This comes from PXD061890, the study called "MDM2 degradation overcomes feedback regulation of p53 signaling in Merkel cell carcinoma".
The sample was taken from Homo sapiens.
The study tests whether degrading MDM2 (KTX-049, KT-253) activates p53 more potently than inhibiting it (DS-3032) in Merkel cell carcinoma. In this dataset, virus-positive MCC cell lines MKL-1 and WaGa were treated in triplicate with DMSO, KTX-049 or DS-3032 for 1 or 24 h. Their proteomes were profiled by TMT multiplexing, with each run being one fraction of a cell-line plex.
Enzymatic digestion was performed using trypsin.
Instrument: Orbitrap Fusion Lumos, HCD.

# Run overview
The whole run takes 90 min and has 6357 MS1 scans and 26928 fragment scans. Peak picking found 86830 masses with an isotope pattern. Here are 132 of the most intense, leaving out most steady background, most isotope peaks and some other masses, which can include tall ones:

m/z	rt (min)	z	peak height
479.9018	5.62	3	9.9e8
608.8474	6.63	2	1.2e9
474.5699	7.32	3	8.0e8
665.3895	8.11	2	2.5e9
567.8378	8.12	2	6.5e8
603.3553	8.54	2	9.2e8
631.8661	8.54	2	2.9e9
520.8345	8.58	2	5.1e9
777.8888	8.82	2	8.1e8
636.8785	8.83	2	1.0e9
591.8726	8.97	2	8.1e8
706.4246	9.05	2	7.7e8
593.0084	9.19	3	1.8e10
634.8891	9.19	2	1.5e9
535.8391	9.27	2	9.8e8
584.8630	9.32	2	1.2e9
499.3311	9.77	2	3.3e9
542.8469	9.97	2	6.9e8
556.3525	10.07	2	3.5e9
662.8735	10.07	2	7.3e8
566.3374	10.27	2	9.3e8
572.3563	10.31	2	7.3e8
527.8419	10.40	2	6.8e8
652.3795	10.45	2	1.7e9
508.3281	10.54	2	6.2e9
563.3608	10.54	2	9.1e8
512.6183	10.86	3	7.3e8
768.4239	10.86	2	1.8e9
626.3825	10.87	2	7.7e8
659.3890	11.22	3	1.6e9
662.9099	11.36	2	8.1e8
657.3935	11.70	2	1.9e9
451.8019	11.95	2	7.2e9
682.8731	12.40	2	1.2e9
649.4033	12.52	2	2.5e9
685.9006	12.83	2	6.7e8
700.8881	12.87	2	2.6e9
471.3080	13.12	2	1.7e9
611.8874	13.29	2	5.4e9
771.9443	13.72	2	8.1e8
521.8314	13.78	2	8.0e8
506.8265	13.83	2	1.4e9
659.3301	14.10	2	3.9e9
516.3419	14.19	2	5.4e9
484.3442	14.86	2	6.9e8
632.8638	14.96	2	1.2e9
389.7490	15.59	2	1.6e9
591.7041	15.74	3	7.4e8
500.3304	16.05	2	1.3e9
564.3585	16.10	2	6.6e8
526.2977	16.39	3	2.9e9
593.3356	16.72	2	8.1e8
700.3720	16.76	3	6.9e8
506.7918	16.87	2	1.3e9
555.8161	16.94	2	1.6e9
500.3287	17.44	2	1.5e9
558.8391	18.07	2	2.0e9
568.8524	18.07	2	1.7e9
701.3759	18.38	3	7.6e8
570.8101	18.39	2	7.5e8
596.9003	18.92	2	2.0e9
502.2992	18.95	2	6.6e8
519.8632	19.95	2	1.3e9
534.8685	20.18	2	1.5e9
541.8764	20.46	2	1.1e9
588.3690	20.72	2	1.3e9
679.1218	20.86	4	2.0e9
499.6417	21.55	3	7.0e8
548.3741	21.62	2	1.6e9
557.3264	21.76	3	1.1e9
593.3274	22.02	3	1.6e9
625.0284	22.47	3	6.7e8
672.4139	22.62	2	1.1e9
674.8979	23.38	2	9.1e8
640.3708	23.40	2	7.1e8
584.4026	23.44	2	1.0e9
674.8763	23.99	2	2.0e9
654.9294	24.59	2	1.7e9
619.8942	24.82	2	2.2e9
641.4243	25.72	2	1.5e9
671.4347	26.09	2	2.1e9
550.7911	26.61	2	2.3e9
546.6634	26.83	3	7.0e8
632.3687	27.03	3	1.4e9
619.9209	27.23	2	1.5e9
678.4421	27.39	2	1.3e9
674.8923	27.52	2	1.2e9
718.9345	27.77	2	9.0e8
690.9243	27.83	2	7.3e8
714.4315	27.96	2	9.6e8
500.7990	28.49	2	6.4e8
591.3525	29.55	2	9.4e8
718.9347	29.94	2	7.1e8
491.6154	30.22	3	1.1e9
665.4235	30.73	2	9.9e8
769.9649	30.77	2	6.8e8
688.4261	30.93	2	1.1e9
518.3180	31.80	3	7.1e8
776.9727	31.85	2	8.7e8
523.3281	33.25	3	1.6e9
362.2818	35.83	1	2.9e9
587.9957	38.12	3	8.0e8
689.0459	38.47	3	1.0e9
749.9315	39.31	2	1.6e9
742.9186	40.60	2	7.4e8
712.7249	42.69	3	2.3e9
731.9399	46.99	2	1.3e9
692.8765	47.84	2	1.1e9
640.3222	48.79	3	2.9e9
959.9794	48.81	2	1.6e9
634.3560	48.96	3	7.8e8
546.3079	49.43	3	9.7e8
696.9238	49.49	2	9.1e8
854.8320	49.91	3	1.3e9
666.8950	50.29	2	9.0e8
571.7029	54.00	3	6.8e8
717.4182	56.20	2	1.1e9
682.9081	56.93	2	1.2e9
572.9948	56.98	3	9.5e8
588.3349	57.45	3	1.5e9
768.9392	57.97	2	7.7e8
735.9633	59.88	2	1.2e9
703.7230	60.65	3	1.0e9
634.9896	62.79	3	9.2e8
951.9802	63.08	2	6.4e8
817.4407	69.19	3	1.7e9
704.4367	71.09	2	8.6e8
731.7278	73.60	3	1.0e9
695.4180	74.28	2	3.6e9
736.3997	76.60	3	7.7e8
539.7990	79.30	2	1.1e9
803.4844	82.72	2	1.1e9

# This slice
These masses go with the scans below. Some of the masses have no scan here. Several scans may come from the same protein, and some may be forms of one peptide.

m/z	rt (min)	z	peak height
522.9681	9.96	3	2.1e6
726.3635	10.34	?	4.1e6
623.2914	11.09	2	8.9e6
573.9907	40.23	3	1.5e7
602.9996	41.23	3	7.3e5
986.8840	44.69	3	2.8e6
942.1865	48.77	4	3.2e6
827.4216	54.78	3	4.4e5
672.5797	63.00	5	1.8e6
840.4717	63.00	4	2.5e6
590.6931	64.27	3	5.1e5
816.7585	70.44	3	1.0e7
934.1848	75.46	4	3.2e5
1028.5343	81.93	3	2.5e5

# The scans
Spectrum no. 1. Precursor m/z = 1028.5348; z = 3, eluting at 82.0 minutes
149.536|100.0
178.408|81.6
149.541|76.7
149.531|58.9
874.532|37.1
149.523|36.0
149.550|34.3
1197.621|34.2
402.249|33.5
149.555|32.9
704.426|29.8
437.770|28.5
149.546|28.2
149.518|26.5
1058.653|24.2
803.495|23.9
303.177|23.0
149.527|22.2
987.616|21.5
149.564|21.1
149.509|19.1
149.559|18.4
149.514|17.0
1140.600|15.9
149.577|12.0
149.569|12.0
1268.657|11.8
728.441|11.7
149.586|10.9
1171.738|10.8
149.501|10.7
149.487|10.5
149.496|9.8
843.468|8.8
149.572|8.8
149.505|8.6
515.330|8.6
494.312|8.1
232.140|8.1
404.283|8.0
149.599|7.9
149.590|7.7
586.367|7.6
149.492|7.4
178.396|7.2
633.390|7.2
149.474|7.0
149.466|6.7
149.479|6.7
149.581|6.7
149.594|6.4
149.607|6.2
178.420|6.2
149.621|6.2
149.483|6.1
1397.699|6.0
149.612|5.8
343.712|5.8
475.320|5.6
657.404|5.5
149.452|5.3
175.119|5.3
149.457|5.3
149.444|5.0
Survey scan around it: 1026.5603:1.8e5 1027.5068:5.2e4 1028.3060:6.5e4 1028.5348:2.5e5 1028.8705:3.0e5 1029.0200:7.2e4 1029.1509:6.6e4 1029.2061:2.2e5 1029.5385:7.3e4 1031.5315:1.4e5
Peaks accounted for:
175.119,y1
232.140,y2
303.177,y3
402.249,y4
404.283,b1
475.320,b2
515.330,y5
586.367,y6
633.390,b4
657.404,y7
704.426,b5
728.441,y8
803.495,b6
843.468,y9
874.532,b7
987.616,b8
1058.653,b9
1140.600,y12
1171.738,b10
1197.621,y13
1268.657,y14
1397.699,y15
Match: [TMTpro]-VAGTAVALALGGGGDGDEAGPAEDAAALVAGR - secure

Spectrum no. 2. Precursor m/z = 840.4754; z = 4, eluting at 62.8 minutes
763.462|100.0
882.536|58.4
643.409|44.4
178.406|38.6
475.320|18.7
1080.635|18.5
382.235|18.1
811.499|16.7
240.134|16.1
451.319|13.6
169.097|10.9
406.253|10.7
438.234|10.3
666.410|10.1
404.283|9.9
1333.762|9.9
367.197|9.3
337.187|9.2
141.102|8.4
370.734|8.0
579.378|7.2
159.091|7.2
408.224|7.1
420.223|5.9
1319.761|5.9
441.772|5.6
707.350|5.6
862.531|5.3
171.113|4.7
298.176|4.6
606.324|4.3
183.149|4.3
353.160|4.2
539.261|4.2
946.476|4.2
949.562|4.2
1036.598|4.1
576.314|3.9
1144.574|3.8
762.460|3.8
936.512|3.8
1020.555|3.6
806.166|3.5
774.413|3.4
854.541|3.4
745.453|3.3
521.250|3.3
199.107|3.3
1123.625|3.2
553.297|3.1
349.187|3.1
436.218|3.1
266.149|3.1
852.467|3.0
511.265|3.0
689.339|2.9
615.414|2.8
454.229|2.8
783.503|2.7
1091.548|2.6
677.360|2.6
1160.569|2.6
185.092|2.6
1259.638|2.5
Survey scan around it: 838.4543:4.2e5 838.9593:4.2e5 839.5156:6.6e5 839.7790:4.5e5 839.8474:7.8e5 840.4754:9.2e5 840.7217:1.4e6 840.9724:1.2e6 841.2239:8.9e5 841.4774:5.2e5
Peaks accounted for:
141.102,int. AP-CO
159.091,imm W
169.097,int. AP
171.113,int. PT-CO
185.092,int. PS
199.107,int. PT
240.134,int. APA
266.149,int. PAP
298.176,int. PLS
337.187,int. APAP
367.197,int. APTP
382.235,y4²⁺
404.283,b1
408.224,int. PAPAA
438.234,int. PAAPT
451.319,y1
475.320,b2
539.261,int. PAPSW
579.378,y2
615.414,a4
643.409,b4
666.410,y3
745.453,y4-H2O
763.462,y4
783.503,a6
811.499,b6
852.467,y13²⁺
854.541,a7
862.531,y5
882.536,b7
936.512,y15²⁺
949.562,y6
1020.555,y17²⁺
1036.598,y7
1080.635,b9
1123.625,y8
1319.761,b12
1333.762,y10
Match: [TMTpro]-VAPAPAAPTPAAPAPAPSWPLSSSVPSQK[TMTpro] - secure

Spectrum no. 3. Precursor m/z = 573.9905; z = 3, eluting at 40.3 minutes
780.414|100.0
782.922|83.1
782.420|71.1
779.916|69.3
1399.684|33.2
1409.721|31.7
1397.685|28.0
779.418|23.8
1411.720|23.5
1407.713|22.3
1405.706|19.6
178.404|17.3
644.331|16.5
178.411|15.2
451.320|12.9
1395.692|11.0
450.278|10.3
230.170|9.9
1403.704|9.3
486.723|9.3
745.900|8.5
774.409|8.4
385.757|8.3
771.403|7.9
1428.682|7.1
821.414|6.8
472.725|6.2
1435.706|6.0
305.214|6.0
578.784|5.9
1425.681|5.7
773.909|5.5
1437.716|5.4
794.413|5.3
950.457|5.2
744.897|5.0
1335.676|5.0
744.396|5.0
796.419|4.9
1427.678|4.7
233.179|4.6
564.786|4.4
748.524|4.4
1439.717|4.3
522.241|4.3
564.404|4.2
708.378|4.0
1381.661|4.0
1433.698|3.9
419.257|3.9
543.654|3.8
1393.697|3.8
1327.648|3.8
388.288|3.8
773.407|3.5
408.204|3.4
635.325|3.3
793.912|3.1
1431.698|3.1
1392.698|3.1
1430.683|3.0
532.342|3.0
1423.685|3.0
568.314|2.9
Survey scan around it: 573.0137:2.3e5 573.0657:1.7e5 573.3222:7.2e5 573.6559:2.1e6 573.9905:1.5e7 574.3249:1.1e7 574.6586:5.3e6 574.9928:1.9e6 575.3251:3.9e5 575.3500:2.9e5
Peaks accounted for:
305.214,intact tag
419.257,b1
450.278,y5²⁺
451.320,y1
532.342,b2
564.404,y2
568.314,parent-NH3³⁺
748.524,y4
821.414,b4
Match: [TMTpro]-NLC[Carbamidomethyl]EEALLK[TMTpro], carrying a sodium ion in place of a proton (+21.982 Da) at an undetermined site - uncertain

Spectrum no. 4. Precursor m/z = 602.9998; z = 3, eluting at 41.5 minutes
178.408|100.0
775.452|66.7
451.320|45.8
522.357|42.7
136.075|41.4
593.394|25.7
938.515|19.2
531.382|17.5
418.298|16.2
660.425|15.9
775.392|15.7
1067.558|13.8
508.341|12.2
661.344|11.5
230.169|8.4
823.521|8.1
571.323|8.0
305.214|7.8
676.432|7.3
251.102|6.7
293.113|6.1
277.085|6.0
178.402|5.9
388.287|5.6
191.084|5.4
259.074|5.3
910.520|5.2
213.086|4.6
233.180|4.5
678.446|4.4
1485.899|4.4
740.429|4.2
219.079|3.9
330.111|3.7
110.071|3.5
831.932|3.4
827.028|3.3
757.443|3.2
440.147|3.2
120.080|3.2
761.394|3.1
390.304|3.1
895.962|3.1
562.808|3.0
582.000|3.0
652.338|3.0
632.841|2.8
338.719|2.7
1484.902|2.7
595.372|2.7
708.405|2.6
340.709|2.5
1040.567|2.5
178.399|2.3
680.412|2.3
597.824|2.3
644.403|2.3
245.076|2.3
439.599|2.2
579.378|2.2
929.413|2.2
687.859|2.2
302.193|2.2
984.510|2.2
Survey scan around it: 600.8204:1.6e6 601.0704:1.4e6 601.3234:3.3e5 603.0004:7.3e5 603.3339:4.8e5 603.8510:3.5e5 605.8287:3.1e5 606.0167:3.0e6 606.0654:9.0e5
Peaks accounted for:
136.075,imm Y
191.084,int. M[Oxidation]A-CO
219.079,int. M[Oxidation]A
245.076,int. ED
259.074,int. EM[Oxidation]-H2O
277.085,int. EM[Oxidation]
293.113,int. YE
305.214,intact tag
390.304,a1
418.298,b1
440.147,int. YEM[Oxidation]
451.320,y1
522.357,y2
531.382,b2
593.394,y3
660.425,b3
676.432,y4-CH4SO
740.429,y4
757.443,b4-H2O
775.452,b4
910.520,a5
938.515,b5
1067.558,b6
Match: [TMTpro]-LLEDYEM[Oxidation]AAK[TMTpro] - secure

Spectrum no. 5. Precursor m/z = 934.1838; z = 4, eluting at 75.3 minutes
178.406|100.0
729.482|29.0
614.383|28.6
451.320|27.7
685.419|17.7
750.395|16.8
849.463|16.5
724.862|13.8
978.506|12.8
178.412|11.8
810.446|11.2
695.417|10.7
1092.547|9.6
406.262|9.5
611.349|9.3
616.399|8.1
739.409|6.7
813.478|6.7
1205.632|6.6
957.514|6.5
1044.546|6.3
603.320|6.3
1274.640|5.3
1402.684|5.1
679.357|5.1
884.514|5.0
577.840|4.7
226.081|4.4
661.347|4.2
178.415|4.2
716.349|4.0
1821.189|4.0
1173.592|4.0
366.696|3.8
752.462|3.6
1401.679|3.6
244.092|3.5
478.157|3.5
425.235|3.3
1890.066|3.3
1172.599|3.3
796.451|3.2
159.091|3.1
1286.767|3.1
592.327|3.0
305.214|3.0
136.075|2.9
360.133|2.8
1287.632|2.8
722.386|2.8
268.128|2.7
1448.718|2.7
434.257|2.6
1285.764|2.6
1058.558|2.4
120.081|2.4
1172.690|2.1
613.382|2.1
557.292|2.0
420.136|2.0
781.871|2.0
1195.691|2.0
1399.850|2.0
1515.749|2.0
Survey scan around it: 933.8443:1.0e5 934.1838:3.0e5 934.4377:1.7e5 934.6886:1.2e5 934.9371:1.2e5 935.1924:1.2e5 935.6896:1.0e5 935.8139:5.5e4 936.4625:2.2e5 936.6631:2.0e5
Peaks accounted for:
120.081,imm F
136.075,imm Y
159.091,imm W
226.081,int. EN-H2O
244.092,int. EN
305.214,intact tag
360.133,int. C[Carbamidomethyl]AQ
406.262,a1
420.136,int. MQC[Carbamidomethyl]
434.257,b1
451.320,y1
478.157,int. C[Carbamidomethyl]MW
592.327,b3
614.383,y2
661.347,b4-H2O
679.357,b4
685.419,y3
750.395,b5
796.451,y4-NH3
813.478,y4
849.463,b6
884.514,y5
978.506,b7
1044.546,y6
1092.547,b8
1173.592,y7
1205.632,b9
1274.640,y8
1402.684,y9
1448.718,b11
Match: [TMTpro]-EGTSAVENLNEMQC[Carbamidomethyl]MWFQTEC[Carbamidomethyl]AQAYK[TMTpro] - secure

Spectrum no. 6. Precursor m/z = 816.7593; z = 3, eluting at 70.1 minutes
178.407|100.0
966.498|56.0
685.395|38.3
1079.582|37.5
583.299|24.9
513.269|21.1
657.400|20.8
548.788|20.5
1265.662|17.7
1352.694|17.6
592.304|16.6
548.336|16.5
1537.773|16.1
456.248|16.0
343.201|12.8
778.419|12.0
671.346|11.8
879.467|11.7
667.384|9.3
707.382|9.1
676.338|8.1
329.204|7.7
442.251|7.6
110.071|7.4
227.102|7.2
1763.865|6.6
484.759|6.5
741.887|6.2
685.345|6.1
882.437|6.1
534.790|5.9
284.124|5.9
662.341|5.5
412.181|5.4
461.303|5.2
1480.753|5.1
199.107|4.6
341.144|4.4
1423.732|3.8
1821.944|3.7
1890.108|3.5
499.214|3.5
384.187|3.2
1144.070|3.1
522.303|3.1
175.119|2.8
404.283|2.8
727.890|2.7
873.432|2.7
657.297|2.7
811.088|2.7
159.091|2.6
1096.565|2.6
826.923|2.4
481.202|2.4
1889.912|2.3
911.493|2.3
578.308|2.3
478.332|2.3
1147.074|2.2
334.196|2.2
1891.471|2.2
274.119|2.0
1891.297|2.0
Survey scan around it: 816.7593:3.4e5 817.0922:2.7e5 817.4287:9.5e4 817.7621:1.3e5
Peaks accounted for:
110.071,imm H
159.091,imm W
175.119,y1
199.107,int. PE-CO
227.102,int. PE
274.119,int. SW
284.124,int. PEG
334.196,b4-H2O²⁺
341.144,int. PEGG
343.201,b4²⁺
404.283,b1
412.181,int. PEGGA
456.248,b6²⁺
461.303,b2
484.759,b7²⁺
499.214,int. PEGGAS
513.269,b8²⁺
522.303,y4
548.336,b3
548.788,b9²⁺
583.299,b10-H2O²⁺
592.304,b10²⁺
657.400,a4
667.384,b4-H2O
676.338,b11-H2O²⁺
685.345,b11²⁺
685.395,b4
707.382,y6
741.887,b12²⁺
778.419,y7
811.088,parent-NH3³⁺
826.923,b14-H2O²⁺
873.432,y17-H2O²⁺
879.467,y8
882.437,y17²⁺
911.493,b6
966.498,y9
1079.582,y10
1096.565,b9
1265.662,y11
1352.694,y12
1423.732,y13
1480.753,y14
1537.773,y15
1763.865,y17
Match: [TMTpro]-VGSHPEGGASWLSTAANFLSR - secure

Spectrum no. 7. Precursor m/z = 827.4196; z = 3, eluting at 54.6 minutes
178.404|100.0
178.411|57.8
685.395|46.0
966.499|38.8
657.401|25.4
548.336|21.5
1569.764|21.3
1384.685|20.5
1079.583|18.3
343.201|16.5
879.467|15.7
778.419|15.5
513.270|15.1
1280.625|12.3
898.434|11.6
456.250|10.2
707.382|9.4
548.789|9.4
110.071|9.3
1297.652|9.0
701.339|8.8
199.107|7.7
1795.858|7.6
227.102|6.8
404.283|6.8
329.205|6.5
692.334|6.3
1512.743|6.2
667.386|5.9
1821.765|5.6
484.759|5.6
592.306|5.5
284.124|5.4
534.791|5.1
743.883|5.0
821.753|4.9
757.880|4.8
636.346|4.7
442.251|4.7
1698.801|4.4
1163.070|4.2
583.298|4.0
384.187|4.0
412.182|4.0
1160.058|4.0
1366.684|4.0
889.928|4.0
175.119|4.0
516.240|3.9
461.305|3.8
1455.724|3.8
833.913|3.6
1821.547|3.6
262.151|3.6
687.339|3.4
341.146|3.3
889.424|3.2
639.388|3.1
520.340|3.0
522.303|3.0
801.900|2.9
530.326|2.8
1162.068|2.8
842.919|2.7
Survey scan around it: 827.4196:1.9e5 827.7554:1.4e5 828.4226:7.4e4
Relative to scan 6, the neutral mass is about 31.98 Da heavier. Shared peaks include scan 6's b10²⁺, y1, y4, y6, y7, y8, y9 and y10. Shifted by that mass, divided by the ion's charge: that scan's b11²⁺ to 701.339, b12²⁺ to 757.880, y11 to 1297.652, y12 to 1384.685, y13 to 1455.724.
Peaks accounted for:
110.071,imm H
175.119,y1
199.107,int. PE-CO
227.102,int. PE
262.151,y2
284.124,int. PEG
341.146,int. PEGG
343.201,b4²⁺
404.283,b1
412.182,int. PEGGA
456.250,b6²⁺
461.305,b2
484.759,b7²⁺
513.270,b8²⁺
520.340,a3
522.303,y4
530.326,b3-H2O
548.336,b3
548.789,b9²⁺
583.298,b10-H2O²⁺
592.306,b10²⁺
636.346,y5
657.401,a4
667.386,b4-H2O
685.395,b4
692.334,b11-H2O²⁺
701.339,b11²⁺
707.382,y6
757.880,b12²⁺
778.419,y7
821.753,parent-NH3³⁺
842.919,b14-H2O²⁺
879.467,y8
889.424,y17-H2O²⁺
889.928,y17-NH3²⁺
898.434,y17²⁺
966.499,y9
1079.583,y10
1280.625,y11-NH3
1297.652,y11
1366.684,y12-H2O
1384.685,y12
1455.724,y13
1512.743,y14
1569.764,y15
1698.801,y16
1795.858,y17
Match: [TMTpro]-VGSHPEGGASW[Dioxidation]LSTAANFLSR - probable

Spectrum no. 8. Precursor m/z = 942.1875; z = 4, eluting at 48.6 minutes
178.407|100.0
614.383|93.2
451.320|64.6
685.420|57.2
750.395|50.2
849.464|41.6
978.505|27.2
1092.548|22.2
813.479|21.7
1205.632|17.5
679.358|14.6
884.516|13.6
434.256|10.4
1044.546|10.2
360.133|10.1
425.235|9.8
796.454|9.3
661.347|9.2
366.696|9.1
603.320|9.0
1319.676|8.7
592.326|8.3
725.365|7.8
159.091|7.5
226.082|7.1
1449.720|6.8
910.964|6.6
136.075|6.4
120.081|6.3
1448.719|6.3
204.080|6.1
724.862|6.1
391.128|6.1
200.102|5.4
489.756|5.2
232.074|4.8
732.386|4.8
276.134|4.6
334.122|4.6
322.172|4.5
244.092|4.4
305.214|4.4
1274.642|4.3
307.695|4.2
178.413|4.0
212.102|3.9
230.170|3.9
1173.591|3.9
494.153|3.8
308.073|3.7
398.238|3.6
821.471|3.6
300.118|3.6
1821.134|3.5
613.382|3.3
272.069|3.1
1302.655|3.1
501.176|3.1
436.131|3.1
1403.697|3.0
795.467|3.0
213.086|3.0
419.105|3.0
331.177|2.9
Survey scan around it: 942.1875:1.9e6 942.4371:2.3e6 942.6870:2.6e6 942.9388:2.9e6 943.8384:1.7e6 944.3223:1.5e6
Compared with scan 5, this peptide measures about 32.01 Da heavier. Shared peaks include that scan's y1, y2, y3, y4, y5, y6, y7 and y8.
Peaks accounted for:
120.081,imm F
136.075,imm Y
159.091,imm W
200.102,int. AQ
204.080,int. C[Carbamidomethyl]A-CO
226.082,int. EN-H2O
232.074,int. C[Carbamidomethyl]A
244.092,int. EN
276.134,int. FQ
305.214,intact tag
307.695,y2²⁺
308.073,int. C[Carbamidomethyl]M[Oxidation]
334.122,int. M[Oxidation]W
360.133,int. C[Carbamidomethyl]AQ
391.128,int. NEM[Oxidation]
434.256,b1
436.131,int. M[Oxidation]QC[Carbamidomethyl]
451.320,y1
494.153,int. C[Carbamidomethyl]M[Oxidation]W
592.326,b3
614.383,y2
661.347,b4-H2O
679.358,b4
685.420,y3
732.386,b5-H2O
750.395,b5
795.467,y4-H2O
796.454,y4-NH3
813.479,y4
821.471,a6
849.464,b6
884.516,y5
978.505,b7
1044.546,y6
1092.548,b8
1173.591,y7
1205.632,b9
1274.642,y8
1302.655,b10-NH3
1319.676,b10
1448.719,b11
1449.720,b11 iso1
Match: [TMTpro]-EGTSAVENLNEM[Oxidation]QC[Carbamidomethyl]M[Oxidation]WFQTEC[Carbamidomethyl]AQAYK[TMTpro] - secure

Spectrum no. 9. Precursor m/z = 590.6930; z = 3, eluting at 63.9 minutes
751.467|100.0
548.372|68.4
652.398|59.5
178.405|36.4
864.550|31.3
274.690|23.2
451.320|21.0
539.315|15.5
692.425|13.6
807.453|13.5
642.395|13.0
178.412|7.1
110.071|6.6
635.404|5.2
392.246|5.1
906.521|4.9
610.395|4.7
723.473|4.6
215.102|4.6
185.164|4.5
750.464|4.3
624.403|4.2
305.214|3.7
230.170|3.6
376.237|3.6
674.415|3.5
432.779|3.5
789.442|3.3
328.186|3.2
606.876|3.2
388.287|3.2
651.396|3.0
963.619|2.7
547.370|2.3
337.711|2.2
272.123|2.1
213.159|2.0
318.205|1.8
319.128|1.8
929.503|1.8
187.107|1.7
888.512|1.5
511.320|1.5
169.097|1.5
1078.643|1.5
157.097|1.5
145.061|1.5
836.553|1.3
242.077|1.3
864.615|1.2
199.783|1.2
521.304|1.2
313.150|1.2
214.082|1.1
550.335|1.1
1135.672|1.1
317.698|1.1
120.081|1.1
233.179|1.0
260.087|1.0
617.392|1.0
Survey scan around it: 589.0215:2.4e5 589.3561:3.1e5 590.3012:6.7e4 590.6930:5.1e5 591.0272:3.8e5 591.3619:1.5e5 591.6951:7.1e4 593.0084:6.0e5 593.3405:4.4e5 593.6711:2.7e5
Peaks accounted for:
120.081,imm F
145.061,int. GS
185.164,int. LV-CO
187.107,int. VD-CO
213.159,int. LV
215.102,int. VD
242.077,int. DGS-H2O
260.087,int. DGS
272.123,int. VDG
274.690,y2²⁺
305.214,intact tag
318.205,y3²⁺
328.186,int. IVD
337.711,y4-H2O²⁺
392.246,b1
451.320,y1
511.320,a2
521.304,b2-H2O
539.315,b2
548.372,y2
617.392,y3-H2O
624.403,a3
635.404,y3
652.398,b3
674.415,y4-H2O
692.425,y4
723.473,a4
751.467,b4
789.442,y5-H2O
807.453,y5
836.553,a5
864.550,b5
888.512,y6-H2O
906.521,y6
963.619,b6
1078.643,b7
1135.672,b8
Match: [TMTpro]-SFLVIVDGSPK[TMTpro] - secure

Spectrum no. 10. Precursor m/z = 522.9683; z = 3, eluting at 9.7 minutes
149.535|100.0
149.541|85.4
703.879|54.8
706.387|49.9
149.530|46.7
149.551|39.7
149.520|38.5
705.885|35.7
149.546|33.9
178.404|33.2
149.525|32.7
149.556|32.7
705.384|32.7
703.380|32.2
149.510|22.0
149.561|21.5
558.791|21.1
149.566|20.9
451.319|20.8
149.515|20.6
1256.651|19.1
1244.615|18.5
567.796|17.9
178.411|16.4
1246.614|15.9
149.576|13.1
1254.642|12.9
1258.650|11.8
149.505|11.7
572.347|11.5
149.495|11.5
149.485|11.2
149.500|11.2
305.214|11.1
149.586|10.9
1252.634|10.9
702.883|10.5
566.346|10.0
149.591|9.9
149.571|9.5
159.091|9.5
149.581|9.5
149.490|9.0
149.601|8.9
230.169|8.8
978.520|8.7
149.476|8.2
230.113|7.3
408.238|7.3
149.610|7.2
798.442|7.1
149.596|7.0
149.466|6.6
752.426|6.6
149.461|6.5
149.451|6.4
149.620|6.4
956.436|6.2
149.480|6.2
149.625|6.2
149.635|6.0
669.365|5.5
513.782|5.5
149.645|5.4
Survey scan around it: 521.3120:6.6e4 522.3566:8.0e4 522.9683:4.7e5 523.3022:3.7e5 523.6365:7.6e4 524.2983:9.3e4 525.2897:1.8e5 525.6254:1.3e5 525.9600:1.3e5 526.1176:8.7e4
Peaks accounted for:
159.091,imm W
305.214,intact tag
408.238,b4²⁺
451.319,y1
558.791,b6²⁺
566.346,y2
572.347,b2-NH3
752.426,y3
798.442,b4-NH3
978.520,y5
Match: [TMTpro]-QRPEWDK[TMTpro] - probable

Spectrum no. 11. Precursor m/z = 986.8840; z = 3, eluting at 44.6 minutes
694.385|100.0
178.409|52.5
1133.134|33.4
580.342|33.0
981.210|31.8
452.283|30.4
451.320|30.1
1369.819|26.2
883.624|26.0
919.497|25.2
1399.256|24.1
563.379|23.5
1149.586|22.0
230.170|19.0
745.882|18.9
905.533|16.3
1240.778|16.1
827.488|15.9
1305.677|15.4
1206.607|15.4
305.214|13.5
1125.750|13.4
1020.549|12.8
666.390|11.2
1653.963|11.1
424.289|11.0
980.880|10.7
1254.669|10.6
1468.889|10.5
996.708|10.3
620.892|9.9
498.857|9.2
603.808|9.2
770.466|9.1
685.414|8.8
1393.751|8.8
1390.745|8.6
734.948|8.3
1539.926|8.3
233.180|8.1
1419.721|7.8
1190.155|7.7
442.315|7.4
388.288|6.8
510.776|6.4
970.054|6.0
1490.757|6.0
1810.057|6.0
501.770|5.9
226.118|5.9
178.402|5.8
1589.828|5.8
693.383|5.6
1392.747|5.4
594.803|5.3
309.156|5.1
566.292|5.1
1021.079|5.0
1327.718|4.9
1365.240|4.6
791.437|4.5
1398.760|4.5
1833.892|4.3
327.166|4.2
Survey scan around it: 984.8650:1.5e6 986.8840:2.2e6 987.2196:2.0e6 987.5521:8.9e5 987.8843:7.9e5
Peaks accounted for:
226.118,int. PQ
305.214,intact tag
309.156,int. PQT-H2O
327.166,int. PQT
424.289,a1
442.315,y2²⁺
451.320,y1
452.283,b1
498.857,y3²⁺
563.379,y4²⁺
580.342,b2
620.892,y5²⁺
666.390,a3
685.414,y6²⁺
694.385,b3
734.948,y7²⁺
770.466,y8²⁺
791.437,b4
827.488,y9²⁺
883.624,y2
905.533,y11²⁺
919.497,b5
970.054,y12²⁺
980.880,parent-H2O³⁺
981.210,parent-NH3³⁺
996.708,y3
1020.549,b6
1125.750,y4
1133.134,y15²⁺
1149.586,b7
1190.155,y16²⁺
1206.607,b8
1240.778,y5
1254.669,b17²⁺
1305.677,b9
1369.819,y6
1419.721,b10
1468.889,y7
1490.757,b11
1539.926,y8
1589.828,b12
1653.963,y9
1810.057,y11
1833.892,b14
Match: [TMTpro]-FQNPQTEGVNAVEDEIK[TMTpro]K[TMTpro] - secure

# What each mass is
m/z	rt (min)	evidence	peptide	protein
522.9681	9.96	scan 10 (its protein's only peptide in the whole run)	[TMTpro]-QRPEWDK[TMTpro]	ACOT11 (rests on one peptide)
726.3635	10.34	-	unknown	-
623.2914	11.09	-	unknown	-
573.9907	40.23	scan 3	[TMTpro]-NLC[Carbamidomethyl]EEALLK[TMTpro] with a sodium ion in place of a proton (+21.982 Da) (unlocalised) (only a guess)	ARMC1, if the peptide is right
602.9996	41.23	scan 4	[TMTpro]-LLEDYEM[Oxidation]AAK[TMTpro]	NAA15
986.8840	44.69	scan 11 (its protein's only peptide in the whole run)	[TMTpro]-FQNPQTEGVNAVEDEIK[TMTpro]K[TMTpro]	AAK1 (rests on one peptide)
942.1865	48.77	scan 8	[TMTpro]-EGTSAVENLNEM[Oxidation]QC[Carbamidomethyl]M[Oxidation]WFQTEC[Carbamidomethyl]AQAYK[TMTpro]	NAA15
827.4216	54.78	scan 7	[TMTpro]-VGSHPEGGASW[Dioxidation]LSTAANFLSR	ARMC1
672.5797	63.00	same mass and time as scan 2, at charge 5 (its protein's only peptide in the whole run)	[TMTpro]-VAPAPAAPTPAAPAPAPSWPLSSSVPSQK[TMTpro]	TP53 (rests on one peptide)
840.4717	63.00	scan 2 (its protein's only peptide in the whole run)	[TMTpro]-VAPAPAAPTPAAPAPAPSWPLSSSVPSQK[TMTpro]	TP53 (rests on one peptide)
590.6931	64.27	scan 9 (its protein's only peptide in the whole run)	[TMTpro]-SFLVIVDGSPK[TMTpro]	GZF1 (rests on one peptide)
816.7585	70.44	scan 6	[TMTpro]-VGSHPEGGASWLSTAANFLSR	ARMC1
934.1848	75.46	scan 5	[TMTpro]-EGTSAVENLNEMQC[Carbamidomethyl]MWFQTEC[Carbamidomethyl]AQAYK[TMTpro]	NAA15
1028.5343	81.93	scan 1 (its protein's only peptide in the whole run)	[TMTpro]-VAGTAVALALGGGGDGDEAGPAEDAAALVAGR	TARBP1 (rests on one peptide)

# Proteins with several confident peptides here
- Scans 4, 5 and 8: 2 peptides of N-alpha-acetyltransferase 15, NatA auxiliary subunit (NAA15, Q9BXJ9). These scans cover residues 160-169 and 471-496 of its 866 residues.